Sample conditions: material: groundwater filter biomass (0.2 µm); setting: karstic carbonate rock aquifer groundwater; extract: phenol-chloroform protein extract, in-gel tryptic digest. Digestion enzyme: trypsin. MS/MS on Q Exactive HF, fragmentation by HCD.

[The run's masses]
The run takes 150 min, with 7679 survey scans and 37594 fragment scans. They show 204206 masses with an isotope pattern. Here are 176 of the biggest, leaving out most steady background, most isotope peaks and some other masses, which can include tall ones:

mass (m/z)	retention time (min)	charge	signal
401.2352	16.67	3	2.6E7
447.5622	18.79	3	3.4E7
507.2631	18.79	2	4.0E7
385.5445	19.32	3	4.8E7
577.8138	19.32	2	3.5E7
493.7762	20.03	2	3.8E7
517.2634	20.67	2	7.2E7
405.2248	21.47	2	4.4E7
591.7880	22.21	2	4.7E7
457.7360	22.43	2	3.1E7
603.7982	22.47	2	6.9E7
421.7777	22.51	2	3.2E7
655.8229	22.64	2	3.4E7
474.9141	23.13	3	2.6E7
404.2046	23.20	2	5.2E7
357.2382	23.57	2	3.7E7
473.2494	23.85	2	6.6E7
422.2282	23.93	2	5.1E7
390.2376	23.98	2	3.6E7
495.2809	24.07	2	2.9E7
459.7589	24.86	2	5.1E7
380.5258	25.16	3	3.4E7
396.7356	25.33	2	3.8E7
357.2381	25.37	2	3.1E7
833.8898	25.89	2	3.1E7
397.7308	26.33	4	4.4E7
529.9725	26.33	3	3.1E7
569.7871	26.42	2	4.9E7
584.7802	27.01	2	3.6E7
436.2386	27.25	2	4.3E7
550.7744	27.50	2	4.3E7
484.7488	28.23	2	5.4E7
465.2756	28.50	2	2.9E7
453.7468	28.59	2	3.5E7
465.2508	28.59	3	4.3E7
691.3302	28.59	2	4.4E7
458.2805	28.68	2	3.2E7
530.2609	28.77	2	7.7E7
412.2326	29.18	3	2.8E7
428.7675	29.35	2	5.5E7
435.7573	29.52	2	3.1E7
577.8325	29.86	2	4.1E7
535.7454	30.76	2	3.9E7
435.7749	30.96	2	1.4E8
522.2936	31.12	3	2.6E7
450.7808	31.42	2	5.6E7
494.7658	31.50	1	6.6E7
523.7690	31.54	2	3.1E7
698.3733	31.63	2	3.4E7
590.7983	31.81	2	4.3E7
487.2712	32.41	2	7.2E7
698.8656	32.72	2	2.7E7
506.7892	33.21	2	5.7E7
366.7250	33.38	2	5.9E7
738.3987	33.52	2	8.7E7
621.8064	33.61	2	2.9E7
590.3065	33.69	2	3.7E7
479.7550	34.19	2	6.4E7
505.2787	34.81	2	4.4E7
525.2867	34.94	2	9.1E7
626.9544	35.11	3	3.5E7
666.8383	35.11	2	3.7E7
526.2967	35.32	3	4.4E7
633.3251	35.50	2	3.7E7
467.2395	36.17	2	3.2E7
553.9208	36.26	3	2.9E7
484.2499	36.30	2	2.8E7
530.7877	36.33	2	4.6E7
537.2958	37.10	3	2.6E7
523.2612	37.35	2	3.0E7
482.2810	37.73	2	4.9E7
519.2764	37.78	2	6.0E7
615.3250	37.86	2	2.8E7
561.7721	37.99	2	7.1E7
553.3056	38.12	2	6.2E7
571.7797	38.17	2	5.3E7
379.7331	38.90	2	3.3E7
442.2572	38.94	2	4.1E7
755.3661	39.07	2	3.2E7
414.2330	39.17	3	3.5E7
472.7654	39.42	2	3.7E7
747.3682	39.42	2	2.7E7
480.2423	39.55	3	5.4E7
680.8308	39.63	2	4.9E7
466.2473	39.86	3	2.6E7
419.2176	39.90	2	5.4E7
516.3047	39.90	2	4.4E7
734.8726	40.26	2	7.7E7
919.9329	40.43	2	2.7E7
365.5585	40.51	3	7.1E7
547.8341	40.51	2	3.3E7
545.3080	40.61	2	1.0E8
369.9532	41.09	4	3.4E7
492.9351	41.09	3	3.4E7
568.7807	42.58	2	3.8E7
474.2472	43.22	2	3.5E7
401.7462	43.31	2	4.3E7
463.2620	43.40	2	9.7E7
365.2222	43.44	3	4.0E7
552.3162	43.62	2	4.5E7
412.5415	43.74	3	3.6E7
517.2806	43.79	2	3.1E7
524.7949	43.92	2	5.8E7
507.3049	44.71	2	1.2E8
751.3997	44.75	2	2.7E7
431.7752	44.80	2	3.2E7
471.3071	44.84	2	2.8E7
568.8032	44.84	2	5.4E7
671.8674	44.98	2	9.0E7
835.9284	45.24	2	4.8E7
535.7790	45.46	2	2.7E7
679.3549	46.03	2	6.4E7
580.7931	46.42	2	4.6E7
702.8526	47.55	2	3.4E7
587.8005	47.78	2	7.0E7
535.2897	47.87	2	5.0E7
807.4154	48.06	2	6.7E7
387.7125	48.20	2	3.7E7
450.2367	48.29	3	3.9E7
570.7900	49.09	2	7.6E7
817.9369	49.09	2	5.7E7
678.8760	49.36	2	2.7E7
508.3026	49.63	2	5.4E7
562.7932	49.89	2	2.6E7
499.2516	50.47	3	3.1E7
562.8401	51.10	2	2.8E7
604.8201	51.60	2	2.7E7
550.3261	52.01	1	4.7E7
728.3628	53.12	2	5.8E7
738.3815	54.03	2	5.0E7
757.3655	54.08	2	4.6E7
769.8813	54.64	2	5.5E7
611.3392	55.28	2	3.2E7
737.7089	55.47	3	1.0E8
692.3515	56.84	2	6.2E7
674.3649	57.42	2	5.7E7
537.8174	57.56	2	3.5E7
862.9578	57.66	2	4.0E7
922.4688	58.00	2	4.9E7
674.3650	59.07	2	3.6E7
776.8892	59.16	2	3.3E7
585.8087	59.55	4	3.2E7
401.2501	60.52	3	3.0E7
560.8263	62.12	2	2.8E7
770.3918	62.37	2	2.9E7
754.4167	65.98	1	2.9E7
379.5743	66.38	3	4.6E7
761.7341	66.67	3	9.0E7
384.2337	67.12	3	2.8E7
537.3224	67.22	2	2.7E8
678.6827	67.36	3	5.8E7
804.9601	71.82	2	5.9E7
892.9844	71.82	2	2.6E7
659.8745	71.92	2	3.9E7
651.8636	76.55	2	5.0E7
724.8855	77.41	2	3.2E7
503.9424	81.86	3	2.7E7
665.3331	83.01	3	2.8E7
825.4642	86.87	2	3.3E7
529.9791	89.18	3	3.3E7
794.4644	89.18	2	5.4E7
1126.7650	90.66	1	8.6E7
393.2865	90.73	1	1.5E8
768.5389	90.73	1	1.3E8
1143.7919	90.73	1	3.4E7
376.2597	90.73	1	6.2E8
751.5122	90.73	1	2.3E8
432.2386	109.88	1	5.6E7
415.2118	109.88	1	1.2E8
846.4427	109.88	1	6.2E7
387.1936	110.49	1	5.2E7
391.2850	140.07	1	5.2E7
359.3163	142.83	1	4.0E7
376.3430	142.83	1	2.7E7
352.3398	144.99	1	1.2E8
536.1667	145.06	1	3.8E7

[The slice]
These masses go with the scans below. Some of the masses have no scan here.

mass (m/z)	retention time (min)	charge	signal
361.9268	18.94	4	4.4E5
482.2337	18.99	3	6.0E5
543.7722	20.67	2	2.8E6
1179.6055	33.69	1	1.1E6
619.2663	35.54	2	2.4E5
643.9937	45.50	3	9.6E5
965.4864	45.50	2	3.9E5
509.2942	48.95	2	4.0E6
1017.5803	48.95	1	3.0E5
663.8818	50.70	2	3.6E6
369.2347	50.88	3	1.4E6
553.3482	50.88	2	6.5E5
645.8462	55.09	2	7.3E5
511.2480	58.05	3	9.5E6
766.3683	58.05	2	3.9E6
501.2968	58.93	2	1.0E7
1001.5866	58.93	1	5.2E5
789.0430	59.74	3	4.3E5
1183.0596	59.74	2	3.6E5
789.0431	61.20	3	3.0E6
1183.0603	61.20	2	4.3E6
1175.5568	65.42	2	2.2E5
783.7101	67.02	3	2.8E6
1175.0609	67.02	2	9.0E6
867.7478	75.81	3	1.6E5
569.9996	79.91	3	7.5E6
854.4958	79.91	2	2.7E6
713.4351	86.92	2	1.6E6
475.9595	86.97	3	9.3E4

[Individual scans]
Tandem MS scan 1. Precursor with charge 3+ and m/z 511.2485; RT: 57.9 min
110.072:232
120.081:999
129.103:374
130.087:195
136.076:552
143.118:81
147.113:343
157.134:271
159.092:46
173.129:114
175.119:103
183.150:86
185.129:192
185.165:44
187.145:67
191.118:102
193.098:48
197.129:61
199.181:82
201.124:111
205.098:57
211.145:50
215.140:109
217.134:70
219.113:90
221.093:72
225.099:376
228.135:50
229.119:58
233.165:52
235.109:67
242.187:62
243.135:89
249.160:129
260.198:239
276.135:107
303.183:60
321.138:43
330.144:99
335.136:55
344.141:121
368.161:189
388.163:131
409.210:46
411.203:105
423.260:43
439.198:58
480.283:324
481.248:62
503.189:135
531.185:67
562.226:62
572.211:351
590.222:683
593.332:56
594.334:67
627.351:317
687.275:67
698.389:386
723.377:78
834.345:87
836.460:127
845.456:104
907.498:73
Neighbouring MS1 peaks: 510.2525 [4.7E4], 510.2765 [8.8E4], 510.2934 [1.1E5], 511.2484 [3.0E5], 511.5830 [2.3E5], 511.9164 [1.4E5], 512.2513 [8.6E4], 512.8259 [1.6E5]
What each peak is: 147.113 -> y1 +K; 260.198 -> y2 +L; 423.260 -> y3 +Y; 480.283 -> y4 +G; 627.351 -> y5 +F; 698.389 -> y6 +A; 845.456 -> y7 +F; 225.099 -> b2 +SH; 388.163 -> b3 +Y; 503.189 -> b4 +D; 590.222 -> b5 +S; 687.275 -> b6 +P; 344.141 -> b6²⁺; 834.345 -> b7 +F; 129.103 -> y1-H2O; 130.087 -> y1-NH3; 242.187 -> y2-H2O; 572.211 -> b5-H2O; 335.136 -> b6-H2O²⁺; 562.226 -> a5; 191.118 -> internal FA-CO; 193.098 -> internal GY-CO; 205.098 -> internal FG; 219.113 -> internal FA; 221.093 -> internal GY; 276.135 -> internal AFG; 368.161 -> internal FGY; 439.198 -> internal AFGY; 481.248 -> internal FGYL; 110.072 -> imm(H); 120.081 -> imm(F); 136.076 -> imm(Y)
Top candidate: SHYDSPFAFGYLK [99%]

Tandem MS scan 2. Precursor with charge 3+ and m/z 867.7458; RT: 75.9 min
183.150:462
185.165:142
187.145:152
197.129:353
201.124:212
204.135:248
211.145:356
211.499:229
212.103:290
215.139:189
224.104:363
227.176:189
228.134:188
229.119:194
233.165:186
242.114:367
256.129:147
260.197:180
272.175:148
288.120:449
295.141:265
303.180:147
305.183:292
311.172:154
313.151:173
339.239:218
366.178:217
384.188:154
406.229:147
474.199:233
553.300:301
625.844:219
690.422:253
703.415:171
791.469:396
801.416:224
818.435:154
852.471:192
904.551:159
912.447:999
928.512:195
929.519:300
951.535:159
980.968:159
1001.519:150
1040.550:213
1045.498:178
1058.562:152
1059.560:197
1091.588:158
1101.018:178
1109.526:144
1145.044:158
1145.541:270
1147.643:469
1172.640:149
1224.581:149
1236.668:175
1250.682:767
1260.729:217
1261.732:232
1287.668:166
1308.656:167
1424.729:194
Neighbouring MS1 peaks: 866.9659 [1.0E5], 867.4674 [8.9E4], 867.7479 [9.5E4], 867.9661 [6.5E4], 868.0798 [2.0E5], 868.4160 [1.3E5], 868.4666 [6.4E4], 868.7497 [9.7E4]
What each peak is: 204.135 -> y2 +GK; 305.183 -> y3 +T; 406.229 -> y4 +T; 553.300 -> y5 +F; 912.447 -> y8 +PFD; 1040.550 -> y9 +K; 1250.682 -> y11 +PI; 625.844 -> y11²⁺; 801.416 -> y14²⁺ +FGF; 980.968 -> y17²⁺ +EDD; 1109.526 -> y19²⁺ +EQ; 1145.044 -> y20²⁺ +A; 242.114 -> b3 +GPS; 313.151 -> b4 +A; 384.188 -> b5 +A; 1101.018 -> y19-NH3²⁺; 224.104 -> b3-H2O; 295.141 -> b4-H2O; 366.178 -> b5-H2O; 256.129 -> internal PSA; 339.239 -> internal PIK; 1145.541 -> y20²⁺+i
Top candidate: GPSAAEQEDDFGFPIKPFDFTTGK [99%]

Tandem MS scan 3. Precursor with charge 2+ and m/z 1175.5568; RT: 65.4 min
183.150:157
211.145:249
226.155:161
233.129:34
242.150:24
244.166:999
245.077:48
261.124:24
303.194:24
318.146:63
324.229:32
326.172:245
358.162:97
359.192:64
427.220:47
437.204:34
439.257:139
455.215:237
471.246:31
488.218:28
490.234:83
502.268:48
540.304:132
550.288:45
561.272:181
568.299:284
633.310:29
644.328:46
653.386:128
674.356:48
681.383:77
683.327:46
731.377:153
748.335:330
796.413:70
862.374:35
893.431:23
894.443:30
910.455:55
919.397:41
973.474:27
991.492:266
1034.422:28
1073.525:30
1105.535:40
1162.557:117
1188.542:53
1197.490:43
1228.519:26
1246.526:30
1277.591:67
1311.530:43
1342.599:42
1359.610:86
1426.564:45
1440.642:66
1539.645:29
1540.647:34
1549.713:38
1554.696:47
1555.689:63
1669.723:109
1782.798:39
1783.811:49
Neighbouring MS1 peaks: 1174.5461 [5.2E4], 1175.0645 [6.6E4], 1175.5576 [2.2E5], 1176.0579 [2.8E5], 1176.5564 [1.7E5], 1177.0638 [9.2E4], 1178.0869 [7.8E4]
What each peak is: 244.166 -> y2 +PK; 359.192 -> y3 +D; 490.234 -> y4 +M; 561.272 -> y5 +A; 674.356 -> y6 +L; 731.377 -> y7 +G; 894.443 -> y8 +Y; 991.492 -> y9 +P; 1105.535 -> y10 +N; 1162.557 -> y11 +G; 1277.591 -> y12 +D; 1440.642 -> y13 +Y; 1554.696 -> y14 +N; 1669.723 -> y15 +N(+0.98); 1782.798 -> y16 +L; 211.145 -> b2 +LP; 324.229 -> b3 +L; 439.257 -> b4 +D; 568.299 -> b5 +E; 681.383 -> b6 +L; 796.413 -> b7 +N(+0.98); 910.455 -> b8 +N; 1073.525 -> b9 +Y; 1188.542 -> b10 +D; 1359.610 -> b12 +GN; 226.155 -> y2-H2O; 973.474 -> y9-H2O; 550.288 -> b5-H2O; 893.431 -> b8-NH3; 183.150 -> a2; 540.304 -> a5; 653.386 -> a6; 233.129 -> internal PY-CO; 242.150 -> internal GLA; 245.077 -> internal DE; 261.124 -> internal PY; 318.146 -> internal PYG; 326.172 -> internal PLD; 358.162 -> internal LDE; 455.215 -> internal PLDE; 471.246 -> internal LDEL; 502.268 -> internal PYGLA; 633.310 -> internal PYGLAM; 683.327 -> internal PLDELN(+0.98); 1555.689 -> y14+i; 1783.811 -> y16+i
Top candidate: LPLDELN(+0.98)NYDGNPYGLAMDPK [90%] / LPLDELNN(+0.98)YDGNPYGLAMDPK [5%]

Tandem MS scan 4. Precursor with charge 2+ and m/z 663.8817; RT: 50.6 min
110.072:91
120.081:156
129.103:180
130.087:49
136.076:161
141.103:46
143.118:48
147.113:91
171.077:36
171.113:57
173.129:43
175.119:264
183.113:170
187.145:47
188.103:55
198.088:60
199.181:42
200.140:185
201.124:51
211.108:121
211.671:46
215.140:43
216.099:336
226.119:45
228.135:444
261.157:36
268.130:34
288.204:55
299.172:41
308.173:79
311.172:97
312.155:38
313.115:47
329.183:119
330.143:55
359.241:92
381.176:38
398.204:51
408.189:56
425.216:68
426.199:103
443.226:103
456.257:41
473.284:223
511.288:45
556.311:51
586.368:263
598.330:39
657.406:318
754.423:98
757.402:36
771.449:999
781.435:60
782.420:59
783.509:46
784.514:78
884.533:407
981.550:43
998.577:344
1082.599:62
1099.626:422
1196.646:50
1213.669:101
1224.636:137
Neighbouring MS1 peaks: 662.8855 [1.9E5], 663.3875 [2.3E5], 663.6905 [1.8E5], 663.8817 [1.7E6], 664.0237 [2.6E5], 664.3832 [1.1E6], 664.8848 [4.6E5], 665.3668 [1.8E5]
What each peak is: 175.119 -> y1 +R; 288.204 -> y2 +L; 359.241 -> y3 +A; 473.284 -> y4 +N; 586.368 -> y5 +L; 657.406 -> y6 +A; 771.449 -> y7 +N; 884.533 -> y8 +I; 998.577 -> y9 +N; 1099.626 -> y10 +T; 1213.669 -> y11 +N; 228.135 -> b2 +IN; 329.183 -> b3 +T; 443.226 -> b4 +N; 556.311 -> b5 +I; 456.257 -> y4-NH3; 754.423 -> y7-NH3; 981.550 -> y9-NH3; 1082.599 -> y10-NH3; 1196.646 -> y11-NH3; 598.330 -> y11-H2O²⁺; 211.108 -> b2-NH3; 311.172 -> b3-H2O; 312.155 -> b3-NH3; 425.216 -> b4-H2O; 426.199 -> b4-NH3; 200.140 -> a2; 188.103 -> internal NT-CO; 198.088 -> internal NT-H2O; 216.099 -> internal NT; 299.172 -> internal INA; 330.143 -> internal NTN
Top candidate: INTNINALNALR [99%]

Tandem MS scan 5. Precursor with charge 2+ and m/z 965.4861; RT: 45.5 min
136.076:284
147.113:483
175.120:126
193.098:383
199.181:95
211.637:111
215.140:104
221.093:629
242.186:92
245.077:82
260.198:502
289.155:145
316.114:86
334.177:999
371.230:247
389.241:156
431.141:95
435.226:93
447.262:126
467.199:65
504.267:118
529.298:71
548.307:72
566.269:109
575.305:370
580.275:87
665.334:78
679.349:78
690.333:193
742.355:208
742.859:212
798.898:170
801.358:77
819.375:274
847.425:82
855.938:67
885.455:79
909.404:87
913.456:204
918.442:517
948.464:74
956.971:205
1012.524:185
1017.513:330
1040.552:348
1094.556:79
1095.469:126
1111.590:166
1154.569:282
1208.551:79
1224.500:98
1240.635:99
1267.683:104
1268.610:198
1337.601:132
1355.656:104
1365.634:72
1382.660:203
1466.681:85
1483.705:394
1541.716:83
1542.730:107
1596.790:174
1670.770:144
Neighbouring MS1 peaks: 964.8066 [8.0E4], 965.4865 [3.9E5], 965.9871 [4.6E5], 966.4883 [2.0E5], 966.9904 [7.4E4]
What each peak is: 147.113 -> y1 +K; 260.198 -> y2 +L; 389.241 -> y3 +E; 504.267 -> y4 +D; 575.305 -> y5 +A; 690.333 -> y6 +D; 819.375 -> y7 +E; 918.442 -> y8 +V; 1017.513 -> y9 +V; 1154.569 -> y10 +H; 1268.610 -> y11 +N; 1382.660 -> y12 +N; 1483.705 -> y13 +T; 742.355 -> y13²⁺; 1596.790 -> y14 +I; 798.898 -> y14²⁺; 221.093 -> b2 +GY; 334.177 -> b3 +I; 447.262 -> b4 +I; 548.307 -> b5 +T; 913.456 -> b8 +NNH; 1012.524 -> b9 +V; 1111.590 -> b10 +V; 1240.635 -> b11 +E; 1355.656 -> b12 +D; 1541.716 -> b14 +AD; 1670.770 -> b15 +E; 242.186 -> y2-H2O; 371.230 -> y3-H2O; 801.358 -> y7-H2O; 1365.634 -> y12-NH3; 1466.681 -> y13-NH3; 1094.556 -> b10-NH3; 193.098 -> a2; 885.455 -> a8; 956.971 -> prec-NH3²⁺; 215.140 -> internal IT; 245.077 -> internal ED; 316.114 -> internal EDA; 431.141 -> internal EDAD; 467.199 -> internal TNNH; 136.076 -> imm(Y); 742.859 -> y13²⁺+i; 1542.730 -> b14+i
Top candidate: GYIITNNHVVEDADELK [99%]

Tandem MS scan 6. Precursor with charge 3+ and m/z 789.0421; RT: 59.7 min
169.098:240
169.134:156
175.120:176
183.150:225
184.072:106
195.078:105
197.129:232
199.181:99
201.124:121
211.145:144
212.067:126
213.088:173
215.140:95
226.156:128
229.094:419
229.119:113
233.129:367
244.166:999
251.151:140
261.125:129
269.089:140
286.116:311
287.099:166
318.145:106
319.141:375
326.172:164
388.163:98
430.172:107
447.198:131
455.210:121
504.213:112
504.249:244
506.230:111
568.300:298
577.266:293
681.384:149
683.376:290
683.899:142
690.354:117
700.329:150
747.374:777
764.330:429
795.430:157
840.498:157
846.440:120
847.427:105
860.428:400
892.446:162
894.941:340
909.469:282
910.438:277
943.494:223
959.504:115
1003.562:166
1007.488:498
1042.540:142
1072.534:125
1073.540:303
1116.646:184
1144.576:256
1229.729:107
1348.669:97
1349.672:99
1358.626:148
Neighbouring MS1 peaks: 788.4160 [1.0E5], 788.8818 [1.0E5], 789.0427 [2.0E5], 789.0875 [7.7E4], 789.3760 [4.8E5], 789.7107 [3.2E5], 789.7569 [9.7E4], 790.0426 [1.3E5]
Relative to scan 3, the neutral mass is about 15.01 Da heavier. Recurring here: scan 3's b2, b5, b6 and y2.
What each peak is: 244.166 -> y2 +PK; 506.230 -> y4 +M(+15.99)D; 577.266 -> y5 +A; 690.354 -> y6 +L; 747.374 -> y7 +G; 910.438 -> y8 +Y; 1007.488 -> y9 +P; 504.249 -> y9²⁺; 211.145 -> b2 +LP; 568.300 -> b5 +LDE; 681.384 -> b6 +L; 795.430 -> b7 +N; 909.469 -> b8 +N; 1072.534 -> b9 +Y; 1358.626 -> b12 +DGN; 226.156 -> y2-H2O; 683.376 -> y7-CH4SO; 846.440 -> y8-CH4SO; 943.494 -> y9-CH4SO; 892.446 -> b8-NH3; 183.150 -> a2; 287.099 -> internal DGN; 318.145 -> internal PYG; 326.172 -> internal PLD
Top candidate: LPLDELNNYDGNPYGLAM(+15.99)DPK [99%]

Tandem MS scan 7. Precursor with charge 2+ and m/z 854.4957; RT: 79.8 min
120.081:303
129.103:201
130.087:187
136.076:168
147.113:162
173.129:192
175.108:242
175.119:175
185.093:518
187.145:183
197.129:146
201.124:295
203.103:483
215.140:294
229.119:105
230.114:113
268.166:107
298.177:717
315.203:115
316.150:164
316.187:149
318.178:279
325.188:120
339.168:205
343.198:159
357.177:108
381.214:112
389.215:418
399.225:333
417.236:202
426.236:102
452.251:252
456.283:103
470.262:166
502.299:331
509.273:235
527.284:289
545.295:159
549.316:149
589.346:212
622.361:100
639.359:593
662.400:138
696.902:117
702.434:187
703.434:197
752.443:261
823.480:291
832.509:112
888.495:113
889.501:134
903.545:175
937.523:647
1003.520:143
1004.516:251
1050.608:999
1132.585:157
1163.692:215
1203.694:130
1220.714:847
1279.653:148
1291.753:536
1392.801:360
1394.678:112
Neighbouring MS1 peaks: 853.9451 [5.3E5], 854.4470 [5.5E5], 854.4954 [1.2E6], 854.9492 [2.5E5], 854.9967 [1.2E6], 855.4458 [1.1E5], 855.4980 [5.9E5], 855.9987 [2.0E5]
What each peak is: 147.113 -> y1 +K; 318.178 -> y3 +GN; 389.215 -> y4 +A; 502.299 -> y5 +L; 639.359 -> y6 +H; 752.443 -> y7 +L; 823.480 -> y8 +A; 937.523 -> y9 +N; 1050.608 -> y10 +L; 1163.692 -> y11 +I; 1220.714 -> y12 +G; 1291.753 -> y13 +A; 1392.801 -> y14 +T; 696.902 -> y14²⁺; 203.103 -> b2 +TT; 316.187 -> b3 +L; 417.236 -> b4 +T; 545.295 -> b6 +AG; 129.103 -> y1-H2O; 130.087 -> y1-NH3; 1203.694 -> y12-NH3; 185.093 -> b2-H2O; 298.177 -> b3-H2O; 399.225 -> b4-H2O; 470.262 -> b5-H2O; 527.284 -> b6-H2O; 175.108 -> a2; 187.145 -> internal TL-CO; 197.129 -> internal TL-H2O; 215.140 -> internal TL; 230.114 -> internal TAG; 343.198 -> internal LTAG
Top candidate: TTLTAGILNALHLAGNK [99%]

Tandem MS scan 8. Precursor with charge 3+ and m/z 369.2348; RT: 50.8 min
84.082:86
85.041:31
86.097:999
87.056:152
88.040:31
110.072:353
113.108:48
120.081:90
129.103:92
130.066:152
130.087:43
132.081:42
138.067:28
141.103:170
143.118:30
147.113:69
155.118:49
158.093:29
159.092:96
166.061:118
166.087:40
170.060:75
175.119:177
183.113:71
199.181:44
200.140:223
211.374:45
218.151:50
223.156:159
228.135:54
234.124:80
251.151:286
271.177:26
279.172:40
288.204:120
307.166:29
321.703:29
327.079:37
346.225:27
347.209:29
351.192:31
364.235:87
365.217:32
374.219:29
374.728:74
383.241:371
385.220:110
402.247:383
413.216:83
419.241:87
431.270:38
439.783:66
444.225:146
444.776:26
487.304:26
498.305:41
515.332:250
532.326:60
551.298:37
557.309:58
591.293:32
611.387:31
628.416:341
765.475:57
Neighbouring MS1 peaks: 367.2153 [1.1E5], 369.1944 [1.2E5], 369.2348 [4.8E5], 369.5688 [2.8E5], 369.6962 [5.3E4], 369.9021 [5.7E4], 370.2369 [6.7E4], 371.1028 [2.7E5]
What each peak is: 175.119 -> y1 +R; 288.204 -> y2 +L; 402.247 -> y3 +N; 515.332 -> y4 +I; 628.416 -> y5 +I; 765.475 -> y6 +H; 383.241 -> y6²⁺; 439.783 -> y7²⁺ +I; 228.135 -> b2 +NL; 158.093 -> y1-NH3; 271.177 -> y2-NH3; 385.220 -> y3-NH3; 498.305 -> y4-NH3; 611.387 -> y5-NH3; 374.728 -> y6-NH3²⁺; 431.270 -> y7-NH3²⁺; 87.056 -> a1; 200.140 -> a2; 223.156 -> internal IH-CO; 251.151 -> internal IH; 364.235 -> internal LIH; 86.097 -> imm(L/I); 110.072 -> imm(H)
Top candidate: NLIHIINLR [99%]

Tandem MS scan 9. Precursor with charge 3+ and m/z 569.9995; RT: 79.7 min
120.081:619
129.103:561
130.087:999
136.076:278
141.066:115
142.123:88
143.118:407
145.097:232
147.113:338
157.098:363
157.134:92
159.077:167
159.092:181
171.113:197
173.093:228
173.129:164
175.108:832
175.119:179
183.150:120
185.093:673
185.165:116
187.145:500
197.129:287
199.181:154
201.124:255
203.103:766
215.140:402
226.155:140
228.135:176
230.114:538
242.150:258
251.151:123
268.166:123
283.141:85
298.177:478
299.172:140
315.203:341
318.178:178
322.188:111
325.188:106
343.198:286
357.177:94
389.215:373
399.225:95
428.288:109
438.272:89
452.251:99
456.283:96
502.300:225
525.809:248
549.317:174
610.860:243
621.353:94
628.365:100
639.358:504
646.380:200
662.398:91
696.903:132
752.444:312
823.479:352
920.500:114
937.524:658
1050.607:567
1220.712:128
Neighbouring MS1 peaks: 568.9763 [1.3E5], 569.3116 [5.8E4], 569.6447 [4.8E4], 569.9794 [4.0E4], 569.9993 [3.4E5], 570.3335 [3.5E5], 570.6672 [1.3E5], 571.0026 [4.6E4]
Same neutral mass as scan 7, at another charge and at about the same time. The peaks in common include scan 7's y5, y6, y7, y8, y9, y10, y12 and y14²⁺.
What each peak is: 147.113 -> y1 +K; 318.178 -> y3 +GN; 389.215 -> y4 +A; 502.300 -> y5 +L; 639.358 -> y6 +H; 752.444 -> y7 +L; 823.479 -> y8 +A; 937.524 -> y9 +N; 1050.607 -> y10 +L; 525.809 -> y10²⁺; 1220.712 -> y12 +GI; 610.860 -> y12²⁺; 646.380 -> y13²⁺ +A; 696.903 -> y14²⁺ +T; 203.103 -> b2 +TT; 129.103 -> y1-H2O; 130.087 -> y1-NH3; 920.500 -> y9-NH3; 185.093 -> b2-H2O; 298.177 -> b3-H2O; 399.225 -> b4-H2O; 175.108 -> a2; 143.118 -> internal GI-CO; 145.097 -> internal TA-CO; 171.113 -> internal GI; 173.093 -> internal TA; 187.145 -> internal TL-CO; 197.129 -> internal TL-H2O; 215.140 -> internal TL; 228.135 -> internal LN; 230.114 -> internal TAG; 242.150 -> internal AGI; 251.151 -> internal LH; 299.172 -> internal LNA; 322.188 -> internal ALH; 343.198 -> internal LTAG
Top candidate: TTLTAGILNALHLAGNK [99%]

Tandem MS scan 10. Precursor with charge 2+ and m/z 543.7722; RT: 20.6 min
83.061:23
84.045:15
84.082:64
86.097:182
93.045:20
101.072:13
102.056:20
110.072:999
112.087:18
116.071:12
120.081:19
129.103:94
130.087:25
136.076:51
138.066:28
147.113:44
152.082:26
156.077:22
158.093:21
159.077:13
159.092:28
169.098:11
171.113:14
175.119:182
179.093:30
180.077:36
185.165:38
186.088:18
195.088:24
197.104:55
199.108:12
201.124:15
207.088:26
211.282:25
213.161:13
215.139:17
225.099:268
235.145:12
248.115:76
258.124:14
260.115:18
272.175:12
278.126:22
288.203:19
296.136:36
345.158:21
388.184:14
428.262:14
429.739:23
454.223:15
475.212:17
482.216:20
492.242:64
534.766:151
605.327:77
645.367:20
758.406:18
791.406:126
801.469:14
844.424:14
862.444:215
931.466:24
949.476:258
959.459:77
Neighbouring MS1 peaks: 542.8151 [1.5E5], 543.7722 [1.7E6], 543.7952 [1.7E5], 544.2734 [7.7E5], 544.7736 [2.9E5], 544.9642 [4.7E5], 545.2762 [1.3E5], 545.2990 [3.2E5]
What each peak is: 175.119 -> y1 +R; 492.242 -> y4 +STE; 605.327 -> y5 +I; 791.406 -> y6 +W; 862.444 -> y7 +A; 949.476 -> y8 +S; 225.099 -> b2 +HS; 296.136 -> b3 +A; 482.216 -> b4 +W; 158.093 -> y1-NH3; 388.184 -> y3-NH3; 475.212 -> y4-NH3; 931.466 -> y8-H2O; 207.088 -> b2-H2O; 278.126 -> b3-H2O; 197.104 -> a2; 454.223 -> a4; 534.766 -> prec-H2O²⁺; 159.077 -> internal SA; 201.124 -> internal IS; 258.124 -> internal AW; 345.158 -> internal SAW; 84.045 -> imm(E-H2O); 86.097 -> imm(L/I); 102.056 -> imm(E); 110.072 -> imm(H); 112.087 -> imm(R-NH3); 159.092 -> imm(W)
Top candidate: HSAWISTER [99%]

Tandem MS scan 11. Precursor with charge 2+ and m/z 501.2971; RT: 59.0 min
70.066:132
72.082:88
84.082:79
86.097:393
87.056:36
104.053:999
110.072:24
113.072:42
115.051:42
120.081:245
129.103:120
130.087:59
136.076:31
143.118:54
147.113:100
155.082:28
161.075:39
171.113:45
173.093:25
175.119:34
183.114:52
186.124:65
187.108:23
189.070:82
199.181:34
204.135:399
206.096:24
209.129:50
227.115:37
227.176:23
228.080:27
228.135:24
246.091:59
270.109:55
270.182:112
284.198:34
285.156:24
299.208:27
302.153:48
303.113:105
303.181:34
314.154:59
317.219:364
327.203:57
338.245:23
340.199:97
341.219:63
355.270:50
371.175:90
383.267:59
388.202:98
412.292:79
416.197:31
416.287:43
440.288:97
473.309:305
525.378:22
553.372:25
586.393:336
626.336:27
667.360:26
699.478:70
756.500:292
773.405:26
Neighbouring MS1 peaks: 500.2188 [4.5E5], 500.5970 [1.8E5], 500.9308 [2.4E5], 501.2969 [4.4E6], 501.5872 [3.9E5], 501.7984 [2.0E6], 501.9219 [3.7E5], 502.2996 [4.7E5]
What each peak is: 147.113 -> y1 +K; 204.135 -> y2 +G; 317.219 -> y3 +I; 416.287 -> y4 +V; 473.309 -> y5 +G; 586.393 -> y6 +L; 699.478 -> y7 +L; 756.500 -> y8 +G; 115.051 -> b2 +GG; 246.091 -> b3 +M; 303.113 -> b4 +G; 416.197 -> b5 +L; 129.103 -> y1-H2O; 130.087 -> y1-NH3; 186.124 -> y2-H2O; 187.108 -> y2-NH3; 299.208 -> y3-H2O; 228.080 -> b3-H2O; 667.360 -> b8-H2O; 87.056 -> a2; 388.202 -> a5; 143.118 -> internal GL-CO; 161.075 -> internal GM-CO; 171.113 -> internal GL; 189.070 -> internal GM; 199.181 -> internal LL-CO; 227.176 -> internal LL; 270.182 -> internal LGV; 284.198 -> internal GLL; 302.153 -> internal MGL; 327.203 -> internal GVIG; 341.219 -> internal GLLG; 383.267 -> internal LLGV; 72.082 -> imm(V); 84.082 -> imm(K-NH3); 86.097 -> imm(L/I); 104.053 -> imm(M)
Top candidate: GGMGLLGVIGK [99%]

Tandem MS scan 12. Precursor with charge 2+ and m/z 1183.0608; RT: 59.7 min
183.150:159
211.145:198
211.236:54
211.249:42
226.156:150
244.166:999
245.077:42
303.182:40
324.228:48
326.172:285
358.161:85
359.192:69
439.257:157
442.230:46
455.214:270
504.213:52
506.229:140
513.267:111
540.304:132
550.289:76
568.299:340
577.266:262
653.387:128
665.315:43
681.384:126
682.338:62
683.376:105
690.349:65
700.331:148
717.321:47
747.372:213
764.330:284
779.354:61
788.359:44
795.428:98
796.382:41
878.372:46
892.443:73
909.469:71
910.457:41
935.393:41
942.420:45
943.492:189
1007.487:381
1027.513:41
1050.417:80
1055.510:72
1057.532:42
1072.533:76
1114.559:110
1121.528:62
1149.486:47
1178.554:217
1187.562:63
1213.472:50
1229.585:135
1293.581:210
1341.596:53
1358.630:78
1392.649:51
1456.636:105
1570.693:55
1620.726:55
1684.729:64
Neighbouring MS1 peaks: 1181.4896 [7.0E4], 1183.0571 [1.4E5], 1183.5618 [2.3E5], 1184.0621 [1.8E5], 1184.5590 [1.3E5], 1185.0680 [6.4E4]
The same neutral mass as scan 6, in a different charge state and at about the same time. Recurring here: scan 6's b9, b12, y2, y4, y5, y6, y7 and y9.
What each peak is: 244.166 -> y2 +PK; 359.192 -> y3 +D; 506.229 -> y4 +M(+15.99); 577.266 -> y5 +A; 690.349 -> y6 +L; 747.372 -> y7 +G; 1007.487 -> y9 +PY; 1121.528 -> y10 +N; 1178.554 -> y11 +G; 1293.581 -> y12 +D; 1456.636 -> y13 +Y; 1570.693 -> y14 +N; 1684.729 -> y15 +N; 211.145 -> b2 +LP; 324.228 -> b3 +L; 439.257 -> b4 +D; 568.299 -> b5 +E; 681.384 -> b6 +L; 795.428 -> b7 +N; 909.469 -> b8 +N; 1072.533 -> b9 +Y; 1187.562 -> b10 +D; 1358.630 -> b12 +GN; 226.156 -> y2-H2O; 442.230 -> y4-CH4SO; 513.267 -> y5-CH4SO; 683.376 -> y7-CH4SO; 943.492 -> y9-CH4SO; 1057.532 -> y10-CH4SO; 1114.559 -> y11-CH4SO; 1229.585 -> y12-CH4SO; 1392.649 -> y13-CH4SO; 1620.726 -> y15-CH4SO; 550.289 -> b5-H2O; 892.443 -> b8-NH3; 1055.510 -> b9-NH3; 1341.596 -> b12-NH3; 183.150 -> a2; 540.304 -> a5; 653.387 -> a6; 245.077 -> internal DE; 326.172 -> internal PLD; 358.161 -> internal LDE; 455.214 -> internal PLDE; 682.338 -> internal PLDELN
Top candidate: LPLDELNNYDGNPYGLAM(+15.99)DPK [99%]

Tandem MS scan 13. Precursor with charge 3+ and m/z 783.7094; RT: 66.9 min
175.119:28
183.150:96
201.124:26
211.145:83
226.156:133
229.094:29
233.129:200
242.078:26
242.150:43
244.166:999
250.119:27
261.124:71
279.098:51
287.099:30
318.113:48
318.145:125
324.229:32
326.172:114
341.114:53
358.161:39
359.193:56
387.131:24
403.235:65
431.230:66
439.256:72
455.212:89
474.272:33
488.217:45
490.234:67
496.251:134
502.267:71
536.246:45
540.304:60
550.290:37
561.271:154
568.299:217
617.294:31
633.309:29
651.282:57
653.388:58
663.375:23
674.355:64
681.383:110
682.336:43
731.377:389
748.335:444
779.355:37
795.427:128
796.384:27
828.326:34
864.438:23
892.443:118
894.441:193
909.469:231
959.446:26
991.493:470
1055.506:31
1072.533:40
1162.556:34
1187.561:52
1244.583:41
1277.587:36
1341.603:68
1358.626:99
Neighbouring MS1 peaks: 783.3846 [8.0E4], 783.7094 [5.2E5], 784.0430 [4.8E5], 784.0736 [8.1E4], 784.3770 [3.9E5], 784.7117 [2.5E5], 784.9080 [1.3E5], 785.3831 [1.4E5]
Compared with scan 3, this peptide measures about 0.99 Da lighter. Shared peaks include scan 3's y4, y5, y6, y7, y8, y9, y11 and y12. Shifted by that mass: scan 3's b7 to 795.427, b8 to 909.469, b9 to 1072.533, b10 to 1187.561, b12 to 1358.626.
What each peak is: 244.166 -> y2 +PK; 359.193 -> y3 +D; 490.234 -> y4 +M; 561.271 -> y5 +A; 674.355 -> y6 +L; 731.377 -> y7 +G; 894.441 -> y8 +Y; 991.493 -> y9 +P; 496.251 -> y9²⁺; 1162.556 -> y11 +GN; 1277.587 -> y12 +D; 211.145 -> b2 +LP; 324.229 -> b3 +L; 439.256 -> b4 +D; 568.299 -> b5 +E; 681.383 -> b6 +L; 795.427 -> b7 +N; 909.469 -> b8 +N; 1072.533 -> b9 +Y; 1187.561 -> b10 +D; 1244.583 -> b11 +G; 1358.626 -> b12 +N; 226.156 -> y2-H2O; 550.290 -> b5-H2O; 663.375 -> b6-H2O; 892.443 -> b8-NH3; 1055.506 -> b9-NH3; 1341.603 -> b12-NH3; 183.150 -> a2; 540.304 -> a5; 653.388 -> a6; 229.094 -> internal NN; 233.129 -> internal PY-CO; 242.150 -> internal GLA; 261.124 -> internal PY; 279.098 -> internal YD; 287.099 -> internal DGN; 318.113 -> internal AMD; 318.145 -> internal PYG; 326.172 -> internal PLD; 358.161 -> internal LDE; 431.230 -> internal PYGL; 455.212 -> internal PLDE; 502.267 -> internal PYGLA; 633.309 -> internal PYGLAM
Top candidate: LPLDELNNYDGNPYGLAMDPK [99%]

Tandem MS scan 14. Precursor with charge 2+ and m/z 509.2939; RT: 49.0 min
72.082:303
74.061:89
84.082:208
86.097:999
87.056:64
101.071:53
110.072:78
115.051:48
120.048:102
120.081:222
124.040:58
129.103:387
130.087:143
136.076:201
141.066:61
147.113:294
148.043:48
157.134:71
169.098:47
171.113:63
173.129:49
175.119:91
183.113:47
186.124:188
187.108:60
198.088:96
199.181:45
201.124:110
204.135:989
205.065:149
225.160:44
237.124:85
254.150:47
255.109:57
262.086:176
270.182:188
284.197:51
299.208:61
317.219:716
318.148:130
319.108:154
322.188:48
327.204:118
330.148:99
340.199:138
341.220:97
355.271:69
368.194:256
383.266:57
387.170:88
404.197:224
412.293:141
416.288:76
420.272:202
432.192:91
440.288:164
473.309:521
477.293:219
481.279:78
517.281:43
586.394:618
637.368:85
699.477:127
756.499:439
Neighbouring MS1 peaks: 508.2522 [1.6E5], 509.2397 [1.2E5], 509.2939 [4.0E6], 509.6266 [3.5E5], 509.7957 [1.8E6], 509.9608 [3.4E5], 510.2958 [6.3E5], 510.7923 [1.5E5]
Relative to scan 11, the neutral mass is about 15.99 Da heavier. Shared peaks include that scan's y1, y2, y3, y4, y5, y6, y7 and y8. Moved by the same mass: that scan's b3 to 262.086, b4 to 319.108, b5 to 432.192.
What each peak is: 147.113 -> y1 +K; 204.135 -> y2 +G; 317.219 -> y3 +I; 416.288 -> y4 +V; 473.309 -> y5 +G; 586.394 -> y6 +L; 699.477 -> y7 +L; 756.499 -> y8 +G; 115.051 -> b2 +GG; 262.086 -> b3 +M(+15.99); 319.108 -> b4 +G; 432.192 -> b5 +L; 129.103 -> y1-H2O; 130.087 -> y1-NH3; 186.124 -> y2-H2O; 187.108 -> y2-NH3; 299.208 -> y3-H2O; 198.088 -> b3-CH4SO; 255.109 -> b4-CH4SO; 368.194 -> b5-CH4SO; 481.279 -> b6-CH4SO; 637.368 -> b8-CH4SO; 87.056 -> a2; 404.197 -> a5; 477.293 -> prec-CH4SO²⁺; 171.113 -> internal GL; 205.065 -> internal GM(+15.99); 270.182 -> internal LGV; 284.197 -> internal GLL; 318.148 -> internal M(+15.99)GL; 327.204 -> internal GVIG; 341.220 -> internal GLLG; 383.266 -> internal LLGV; 72.082 -> imm(V); 84.082 -> imm(K-NH3); 86.097 -> imm(L/I)
Top candidate: GGM(+15.99)GLLGVIGK [99%]

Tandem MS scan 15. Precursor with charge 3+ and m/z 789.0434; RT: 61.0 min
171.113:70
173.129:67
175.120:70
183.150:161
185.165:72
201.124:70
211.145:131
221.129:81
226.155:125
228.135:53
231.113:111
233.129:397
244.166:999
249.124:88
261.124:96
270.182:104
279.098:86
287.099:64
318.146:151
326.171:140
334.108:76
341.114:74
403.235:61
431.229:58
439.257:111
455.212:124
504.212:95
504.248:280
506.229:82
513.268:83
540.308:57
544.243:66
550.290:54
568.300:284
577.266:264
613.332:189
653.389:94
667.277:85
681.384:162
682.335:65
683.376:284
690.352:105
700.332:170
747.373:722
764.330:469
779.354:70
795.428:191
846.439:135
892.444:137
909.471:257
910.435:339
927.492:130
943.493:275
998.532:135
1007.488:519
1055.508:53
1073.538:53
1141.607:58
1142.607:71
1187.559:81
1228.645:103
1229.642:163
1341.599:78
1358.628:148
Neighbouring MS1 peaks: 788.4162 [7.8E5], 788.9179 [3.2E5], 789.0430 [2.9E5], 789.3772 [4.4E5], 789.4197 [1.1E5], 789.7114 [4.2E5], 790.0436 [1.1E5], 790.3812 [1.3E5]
The same neutral mass as scan 12, at another charge. Shared peaks include scan 12's b10, b12, y2, y4, y5, y6, y7 and y9.
What each peak is: 244.166 -> y2 +PK; 506.229 -> y4 +M(+15.99)D; 577.266 -> y5 +A; 690.352 -> y6 +L; 747.373 -> y7 +G; 910.435 -> y8 +Y; 1007.488 -> y9 +P; 504.248 -> y9²⁺; 211.145 -> b2 +LP; 439.257 -> b4 +LD; 568.300 -> b5 +E; 681.384 -> b6 +L; 795.428 -> b7 +N; 909.471 -> b8 +N; 1187.559 -> b10 +YD; 1358.628 -> b12 +GN; 226.155 -> y2-H2O; 513.268 -> y5-CH4SO; 683.376 -> y7-CH4SO; 846.439 -> y8-CH4SO; 943.493 -> y9-CH4SO; 550.290 -> b5-H2O; 892.444 -> b8-NH3; 1055.508 -> b9-NH3; 1341.599 -> b12-NH3; 183.150 -> a2; 540.308 -> a5; 653.389 -> a6; 171.113 -> internal GL; 228.135 -> internal LN; 233.129 -> internal PY-CO; 261.124 -> internal PY; 279.098 -> internal YD; 287.099 -> internal DGN; 318.146 -> internal PYG; 326.171 -> internal PLD; 334.108 -> internal AM(+15.99)D; 431.229 -> internal PYGL; 455.212 -> internal PLDE
Top candidate: LPLDELNNYDGNPYGLAM(+15.99)DPK [98%]

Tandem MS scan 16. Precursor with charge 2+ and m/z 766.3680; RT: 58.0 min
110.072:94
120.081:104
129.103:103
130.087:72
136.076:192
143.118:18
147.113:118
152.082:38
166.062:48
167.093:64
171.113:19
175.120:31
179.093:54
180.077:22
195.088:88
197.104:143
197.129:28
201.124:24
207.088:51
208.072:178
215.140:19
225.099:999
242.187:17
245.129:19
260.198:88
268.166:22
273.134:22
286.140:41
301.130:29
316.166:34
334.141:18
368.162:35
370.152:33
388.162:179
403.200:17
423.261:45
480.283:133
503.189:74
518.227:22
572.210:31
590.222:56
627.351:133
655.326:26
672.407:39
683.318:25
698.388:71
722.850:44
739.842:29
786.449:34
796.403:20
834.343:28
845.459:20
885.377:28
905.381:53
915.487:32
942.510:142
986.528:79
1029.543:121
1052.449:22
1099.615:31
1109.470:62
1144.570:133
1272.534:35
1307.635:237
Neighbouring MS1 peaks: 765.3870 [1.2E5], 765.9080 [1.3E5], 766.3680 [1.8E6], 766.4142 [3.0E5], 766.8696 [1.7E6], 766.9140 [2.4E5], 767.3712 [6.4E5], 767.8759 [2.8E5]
The same neutral mass as scan 1, in a different charge state and at about the same time. Recurring here: that scan's b7, y1, y2, y3, y4, y5, y6 and y7.
What each peak is: 147.113 -> y1 +K; 260.198 -> y2 +L; 423.261 -> y3 +Y; 480.283 -> y4 +G; 627.351 -> y5 +F; 698.388 -> y6 +A; 845.459 -> y7 +F; 942.510 -> y8 +P; 1029.543 -> y9 +S; 1144.570 -> y10 +D; 1307.635 -> y11 +Y; 722.850 -> y12²⁺ +H; 225.099 -> b2 +SH; 388.162 -> b3 +Y; 503.189 -> b4 +D; 590.222 -> b5 +S; 834.343 -> b7 +PF; 905.381 -> b8 +A; 1052.449 -> b9 +F; 1109.470 -> b10 +G; 1272.534 -> b11 +Y; 129.103 -> y1-H2O; 130.087 -> y1-NH3; 242.187 -> y2-H2O; 207.088 -> b2-H2O; 370.152 -> b3-H2O; 572.210 -> b5-H2O; 197.104 -> a2; 245.129 -> internal PF; 273.134 -> internal HY-CO; 301.130 -> internal HY; 316.166 -> internal PFA; 368.162 -> internal FGY; 403.200 -> internal SPFA; 683.318 -> internal PFAFGY; 110.072 -> imm(H); 120.081 -> imm(F); 136.076 -> imm(Y)
Top candidate: SHYDSPFAFGYLK [99%]

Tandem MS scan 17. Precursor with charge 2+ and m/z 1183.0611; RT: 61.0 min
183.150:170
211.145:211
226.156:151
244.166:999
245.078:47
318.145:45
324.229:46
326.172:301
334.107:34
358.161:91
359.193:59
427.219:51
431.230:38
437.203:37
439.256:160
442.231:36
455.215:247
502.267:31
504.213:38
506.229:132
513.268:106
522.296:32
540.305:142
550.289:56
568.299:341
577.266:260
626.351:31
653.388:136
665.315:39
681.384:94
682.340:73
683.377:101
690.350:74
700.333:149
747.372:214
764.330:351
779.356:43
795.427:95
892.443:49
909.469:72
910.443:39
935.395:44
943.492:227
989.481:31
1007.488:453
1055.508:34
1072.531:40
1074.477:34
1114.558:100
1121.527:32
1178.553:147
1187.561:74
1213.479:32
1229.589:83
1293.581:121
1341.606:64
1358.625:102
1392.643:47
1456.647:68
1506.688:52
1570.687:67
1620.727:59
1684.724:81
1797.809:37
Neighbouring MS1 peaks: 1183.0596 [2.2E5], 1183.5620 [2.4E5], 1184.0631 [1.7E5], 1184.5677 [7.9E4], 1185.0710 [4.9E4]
Same precursor as scan 12. Shared peaks include scan 12's y7, y9, y10, y11, y12, y13, y14 and y15.
What each peak is: 244.166 -> y2 +PK; 359.193 -> y3 +D; 506.229 -> y4 +M(+15.99); 577.266 -> y5 +A; 690.350 -> y6 +L; 747.372 -> y7 +G; 910.443 -> y8 +Y; 1007.488 -> y9 +P; 1121.527 -> y10 +N; 1178.553 -> y11 +G; 1293.581 -> y12 +D; 1456.647 -> y13 +Y; 1570.687 -> y14 +N; 1684.724 -> y15 +N; 1797.809 -> y16 +L; 211.145 -> b2 +LP; 324.229 -> b3 +L; 439.256 -> b4 +D; 568.299 -> b5 +E; 681.384 -> b6 +L; 795.427 -> b7 +N; 909.469 -> b8 +N; 1072.531 -> b9 +Y; 1187.561 -> b10 +D; 1358.625 -> b12 +GN; 226.156 -> y2-H2O; 442.231 -> y4-CH4SO; 513.268 -> y5-CH4SO; 626.351 -> y6-CH4SO; 683.377 -> y7-CH4SO; 943.492 -> y9-CH4SO; 989.481 -> y9-H2O; 1114.558 -> y11-CH4SO; 1229.589 -> y12-CH4SO; 1392.643 -> y13-CH4SO; 1506.688 -> y14-CH4SO; 1620.727 -> y15-CH4SO; 550.289 -> b5-H2O; 892.443 -> b8-NH3; 1055.508 -> b9-NH3; 1341.606 -> b12-NH3; 183.150 -> a2; 540.305 -> a5; 653.388 -> a6; 245.078 -> internal DE; 318.145 -> internal PYG; 326.172 -> internal PLD; 334.107 -> internal AM(+15.99)D; 358.161 -> internal LDE; 431.230 -> internal PYGL; 455.215 -> internal PLDE; 502.267 -> internal PYGLA; 682.340 -> internal PLDELN
Top candidate: LPLDELNNYDGNPYGLAM(+15.99)DPK [99%]

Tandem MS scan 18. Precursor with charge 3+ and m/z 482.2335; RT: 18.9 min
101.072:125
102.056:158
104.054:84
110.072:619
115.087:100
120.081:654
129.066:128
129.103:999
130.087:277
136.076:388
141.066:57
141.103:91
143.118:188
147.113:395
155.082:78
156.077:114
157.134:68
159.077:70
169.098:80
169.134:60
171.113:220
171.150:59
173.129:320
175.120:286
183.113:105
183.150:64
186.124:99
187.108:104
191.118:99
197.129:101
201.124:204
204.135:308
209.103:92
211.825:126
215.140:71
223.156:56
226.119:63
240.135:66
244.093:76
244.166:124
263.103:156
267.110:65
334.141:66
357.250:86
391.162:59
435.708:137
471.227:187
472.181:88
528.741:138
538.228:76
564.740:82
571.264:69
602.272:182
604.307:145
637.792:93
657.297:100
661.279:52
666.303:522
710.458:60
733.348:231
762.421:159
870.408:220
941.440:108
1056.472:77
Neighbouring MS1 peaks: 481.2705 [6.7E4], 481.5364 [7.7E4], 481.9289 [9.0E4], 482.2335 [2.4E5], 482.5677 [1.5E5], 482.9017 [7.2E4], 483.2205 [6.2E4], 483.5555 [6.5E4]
What each peak is: 147.113 -> y1 +K; 204.135 -> y2 +G; 604.307 -> y5 +ERD; 733.348 -> y6 +E; 870.408 -> y7 +H; 435.708 -> y7²⁺; 941.440 -> y8 +A; 471.227 -> y8²⁺; 1056.472 -> y9 +D; 528.741 -> y9²⁺; 602.272 -> y10²⁺ +F; 637.792 -> y11²⁺ +A; 666.303 -> y12²⁺ +G; 171.113 -> b2 +IG; 129.103 -> y1-H2O; 130.087 -> y1-NH3; 186.124 -> y2-H2O; 187.108 -> y2-NH3; 657.297 -> y12-H2O²⁺; 143.118 -> a2; 101.072 -> internal GA-CO; 129.066 -> internal GA; 209.103 -> internal AH; 263.103 -> internal FD; 267.110 -> internal HE; 334.141 -> internal AFD; 391.162 -> internal GAFD; 102.056 -> imm(E); 110.072 -> imm(H); 120.081 -> imm(F)
Top candidate: IGAFDAHEERDGK [99%]

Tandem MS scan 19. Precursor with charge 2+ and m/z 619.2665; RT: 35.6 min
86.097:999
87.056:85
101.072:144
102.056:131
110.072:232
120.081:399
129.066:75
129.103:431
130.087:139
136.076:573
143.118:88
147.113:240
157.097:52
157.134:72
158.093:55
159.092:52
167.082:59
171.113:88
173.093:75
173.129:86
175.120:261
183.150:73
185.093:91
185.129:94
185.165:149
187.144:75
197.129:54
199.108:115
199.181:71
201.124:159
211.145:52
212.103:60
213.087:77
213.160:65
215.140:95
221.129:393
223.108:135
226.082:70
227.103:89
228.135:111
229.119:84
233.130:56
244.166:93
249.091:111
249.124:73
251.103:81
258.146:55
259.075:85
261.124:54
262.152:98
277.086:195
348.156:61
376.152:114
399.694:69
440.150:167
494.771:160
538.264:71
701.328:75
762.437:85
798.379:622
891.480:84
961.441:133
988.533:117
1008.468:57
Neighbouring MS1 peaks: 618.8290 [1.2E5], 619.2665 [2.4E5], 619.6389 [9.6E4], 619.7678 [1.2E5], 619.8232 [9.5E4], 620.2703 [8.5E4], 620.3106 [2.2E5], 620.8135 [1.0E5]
What each peak is: 175.120 -> y1 +R; 262.152 -> y2 +S; 538.264 -> y4 +FE; 701.328 -> y5 +Y; 798.379 -> y6 +P; 399.694 -> y6²⁺; 961.441 -> y7 +Y; 277.086 -> b2 +M(+15.99)E; 440.150 -> b3 +Y; 158.093 -> y1-NH3; 261.124 -> y4-NH3²⁺; 213.087 -> b2-CH4SO; 259.075 -> b2-H2O; 376.152 -> b3-CH4SO; 249.091 -> a2; 102.056 -> imm(E); 120.081 -> imm(F); 136.076 -> imm(Y)
Top candidate: M(+15.99)EYPYFESR [99%]

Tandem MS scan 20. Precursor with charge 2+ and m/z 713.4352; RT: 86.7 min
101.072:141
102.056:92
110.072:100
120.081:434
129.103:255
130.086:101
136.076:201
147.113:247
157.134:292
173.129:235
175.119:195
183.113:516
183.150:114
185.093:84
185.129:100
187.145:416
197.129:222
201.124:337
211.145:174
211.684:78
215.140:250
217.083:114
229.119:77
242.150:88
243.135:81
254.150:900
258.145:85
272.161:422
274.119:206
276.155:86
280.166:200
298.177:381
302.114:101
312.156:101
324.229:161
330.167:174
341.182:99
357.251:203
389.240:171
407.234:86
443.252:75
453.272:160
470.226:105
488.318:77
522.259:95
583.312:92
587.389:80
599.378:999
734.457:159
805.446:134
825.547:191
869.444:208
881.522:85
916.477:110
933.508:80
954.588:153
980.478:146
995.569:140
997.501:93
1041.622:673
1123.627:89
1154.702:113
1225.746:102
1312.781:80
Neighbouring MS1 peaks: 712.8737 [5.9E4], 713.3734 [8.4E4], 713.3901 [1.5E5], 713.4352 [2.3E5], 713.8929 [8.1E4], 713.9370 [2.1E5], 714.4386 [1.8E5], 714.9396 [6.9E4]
What each peak is: 147.113 -> y1 +K; 276.155 -> y2 +E; 389.240 -> y3 +L; 599.378 -> y5 +PL; 825.547 -> y7 +IL; 954.588 -> y8 +E; 1041.622 -> y9 +S; 1154.702 -> y10 +I; 1225.746 -> y11 +A; 1312.781 -> y12 +S; 201.124 -> b2 +IS; 272.161 -> b3 +A; 129.103 -> y1-H2O; 130.086 -> y1-NH3; 258.145 -> y2-H2O; 183.113 -> b2-H2O; 254.150 -> b3-H2O; 583.312 -> b6-H2O; 173.129 -> a2; 157.134 -> internal AI-CO; 183.150 -> internal LP-CO; 185.129 -> internal AI; 211.145 -> internal LP; 215.140 -> internal EI-CO; 217.083 -> internal SE; 243.135 -> internal EI; 312.156 -> internal ISE-H2O; 324.229 -> internal ILP; 330.167 -> internal ISE; 443.252 -> internal ISEI; 453.272 -> internal EILP; 102.056 -> imm(E)
Top candidate: ISAISEILPLLEK [99%]

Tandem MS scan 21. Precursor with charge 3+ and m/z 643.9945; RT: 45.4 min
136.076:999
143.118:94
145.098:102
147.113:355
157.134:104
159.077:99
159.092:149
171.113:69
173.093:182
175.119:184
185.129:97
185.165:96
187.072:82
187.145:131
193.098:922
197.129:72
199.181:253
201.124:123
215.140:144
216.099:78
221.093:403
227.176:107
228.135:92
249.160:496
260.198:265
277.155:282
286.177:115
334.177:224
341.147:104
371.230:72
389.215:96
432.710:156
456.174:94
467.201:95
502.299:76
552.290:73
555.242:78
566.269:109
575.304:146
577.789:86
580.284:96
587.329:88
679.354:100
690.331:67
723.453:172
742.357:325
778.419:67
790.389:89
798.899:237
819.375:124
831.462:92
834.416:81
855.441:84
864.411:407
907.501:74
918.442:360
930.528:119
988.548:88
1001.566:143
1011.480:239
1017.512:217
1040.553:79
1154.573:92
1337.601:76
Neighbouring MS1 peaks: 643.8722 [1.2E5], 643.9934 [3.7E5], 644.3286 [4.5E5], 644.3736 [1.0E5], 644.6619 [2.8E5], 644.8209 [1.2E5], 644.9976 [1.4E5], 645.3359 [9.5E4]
Same neutral mass as scan 5, at another charge and at about the same time. Recurring here: scan 5's y5, y6, y7, y8, y9, y10, y13²⁺ and y14²⁺.
What each peak is: 147.113 -> y1 +K; 260.198 -> y2 +L; 575.304 -> y5 +ADE; 690.331 -> y6 +D; 819.375 -> y7 +E; 918.442 -> y8 +V; 1017.512 -> y9 +V; 1154.573 -> y10 +H; 577.789 -> y10²⁺; 742.357 -> y13²⁺ +TNN; 798.899 -> y14²⁺ +I; 855.441 -> y15²⁺ +I; 221.093 -> b2 +GY; 334.177 -> b3 +I; 371.230 -> y3-H2O; 790.389 -> y14-NH3²⁺; 193.098 -> a2; 159.077 -> internal DA-CO; 187.072 -> internal DA; 187.145 -> internal IT-CO; 197.129 -> internal IT-H2O; 199.181 -> internal II-CO; 215.140 -> internal IT; 216.099 -> internal TN; 227.176 -> internal II; 249.160 -> internal YI-CO; 277.155 -> internal YI; 467.201 -> internal TNNH; 136.076 -> imm(Y)
Top candidate: GYIITNNHVVEDADELK [99%]

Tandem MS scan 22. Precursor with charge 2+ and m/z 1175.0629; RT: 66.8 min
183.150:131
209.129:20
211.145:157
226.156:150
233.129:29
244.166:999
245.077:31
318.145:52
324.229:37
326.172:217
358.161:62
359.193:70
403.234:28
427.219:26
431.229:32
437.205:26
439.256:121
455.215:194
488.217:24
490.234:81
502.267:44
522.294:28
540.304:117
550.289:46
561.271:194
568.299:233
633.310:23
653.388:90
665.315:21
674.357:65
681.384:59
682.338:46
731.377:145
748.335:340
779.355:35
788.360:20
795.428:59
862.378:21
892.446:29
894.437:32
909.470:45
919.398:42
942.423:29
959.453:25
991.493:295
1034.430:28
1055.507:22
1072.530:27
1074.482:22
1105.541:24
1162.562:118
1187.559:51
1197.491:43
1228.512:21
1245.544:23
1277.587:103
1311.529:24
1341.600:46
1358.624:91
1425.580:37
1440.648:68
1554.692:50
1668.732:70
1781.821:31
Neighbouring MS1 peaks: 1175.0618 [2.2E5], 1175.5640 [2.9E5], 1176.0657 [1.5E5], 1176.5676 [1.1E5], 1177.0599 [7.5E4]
Same neutral mass as scan 13, in a different charge state and at about the same time. Shared peaks include scan 13's y4, y5, y6, y7, y8, y9, y11 and y12.
What each peak is: 244.166 -> y2 +PK; 359.193 -> y3 +D; 490.234 -> y4 +M; 561.271 -> y5 +A; 674.357 -> y6 +L; 731.377 -> y7 +G; 894.437 -> y8 +Y; 991.493 -> y9 +P; 1105.541 -> y10 +N; 1162.562 -> y11 +G; 1277.587 -> y12 +D; 1440.648 -> y13 +Y; 1554.692 -> y14 +N; 1668.732 -> y15 +N; 1781.821 -> y16 +L; 211.145 -> b2 +LP; 324.229 -> b3 +L; 439.256 -> b4 +D; 568.299 -> b5 +E; 681.384 -> b6 +L; 795.428 -> b7 +N; 909.470 -> b8 +N; 1072.530 -> b9 +Y; 1187.559 -> b10 +D; 1358.624 -> b12 +GN; 226.156 -> y2-H2O; 550.289 -> b5-H2O; 892.446 -> b8-NH3; 1055.507 -> b9-NH3; 1341.600 -> b12-NH3; 183.150 -> a2; 540.304 -> a5; 653.388 -> a6; 245.077 -> internal DE; 318.145 -> internal PYG; 326.172 -> internal PLD; 358.161 -> internal LDE; 431.229 -> internal PYGL; 455.215 -> internal PLDE; 502.267 -> internal PYGLA; 633.310 -> internal PYGLAM; 682.338 -> internal PLDELN
Top candidate: LPLDELNNYDGNPYGLAMDPK [99%]

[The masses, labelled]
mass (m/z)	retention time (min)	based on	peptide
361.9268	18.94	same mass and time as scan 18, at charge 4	IGAFDAHEERDGK
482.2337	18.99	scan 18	IGAFDAHEERDGK
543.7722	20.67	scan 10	HSAWISTER
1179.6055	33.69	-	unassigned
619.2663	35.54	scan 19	M(+15.99)EYPYFESR
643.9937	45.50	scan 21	GYIITNNHVVEDADELK
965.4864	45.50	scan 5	GYIITNNHVVEDADELK
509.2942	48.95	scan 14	GGM(+15.99)GLLGVIGK
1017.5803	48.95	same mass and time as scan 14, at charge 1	GGM(+15.99)GLLGVIGK
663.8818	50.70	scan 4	INTNINALNALR
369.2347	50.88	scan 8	NLIHIINLR
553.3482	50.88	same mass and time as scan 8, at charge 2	NLIHIINLR
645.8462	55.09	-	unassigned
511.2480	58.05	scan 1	SHYDSPFAFGYLK
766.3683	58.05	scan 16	SHYDSPFAFGYLK
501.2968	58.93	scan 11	GGMGLLGVIGK
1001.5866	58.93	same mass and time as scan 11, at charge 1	GGMGLLGVIGK
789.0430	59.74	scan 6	LPLDELNNYDGNPYGLAM(+15.99)DPK
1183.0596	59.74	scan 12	LPLDELNNYDGNPYGLAM(+15.99)DPK
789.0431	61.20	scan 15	LPLDELNNYDGNPYGLAM(+15.99)DPK
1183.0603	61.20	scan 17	LPLDELNNYDGNPYGLAM(+15.99)DPK
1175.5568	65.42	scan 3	LPLDELN(+0.98)NYDGNPYGLAMDPK (site uncertain)
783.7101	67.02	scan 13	LPLDELNNYDGNPYGLAMDPK
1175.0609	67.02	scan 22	LPLDELNNYDGNPYGLAMDPK
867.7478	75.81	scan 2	GPSAAEQEDDFGFPIKPFDFTTGK
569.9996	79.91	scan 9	TTLTAGILNALHLAGNK
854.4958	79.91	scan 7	TTLTAGILNALHLAGNK
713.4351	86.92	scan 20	ISAISEILPLLEK
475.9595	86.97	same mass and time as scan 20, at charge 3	ISAISEILPLLEK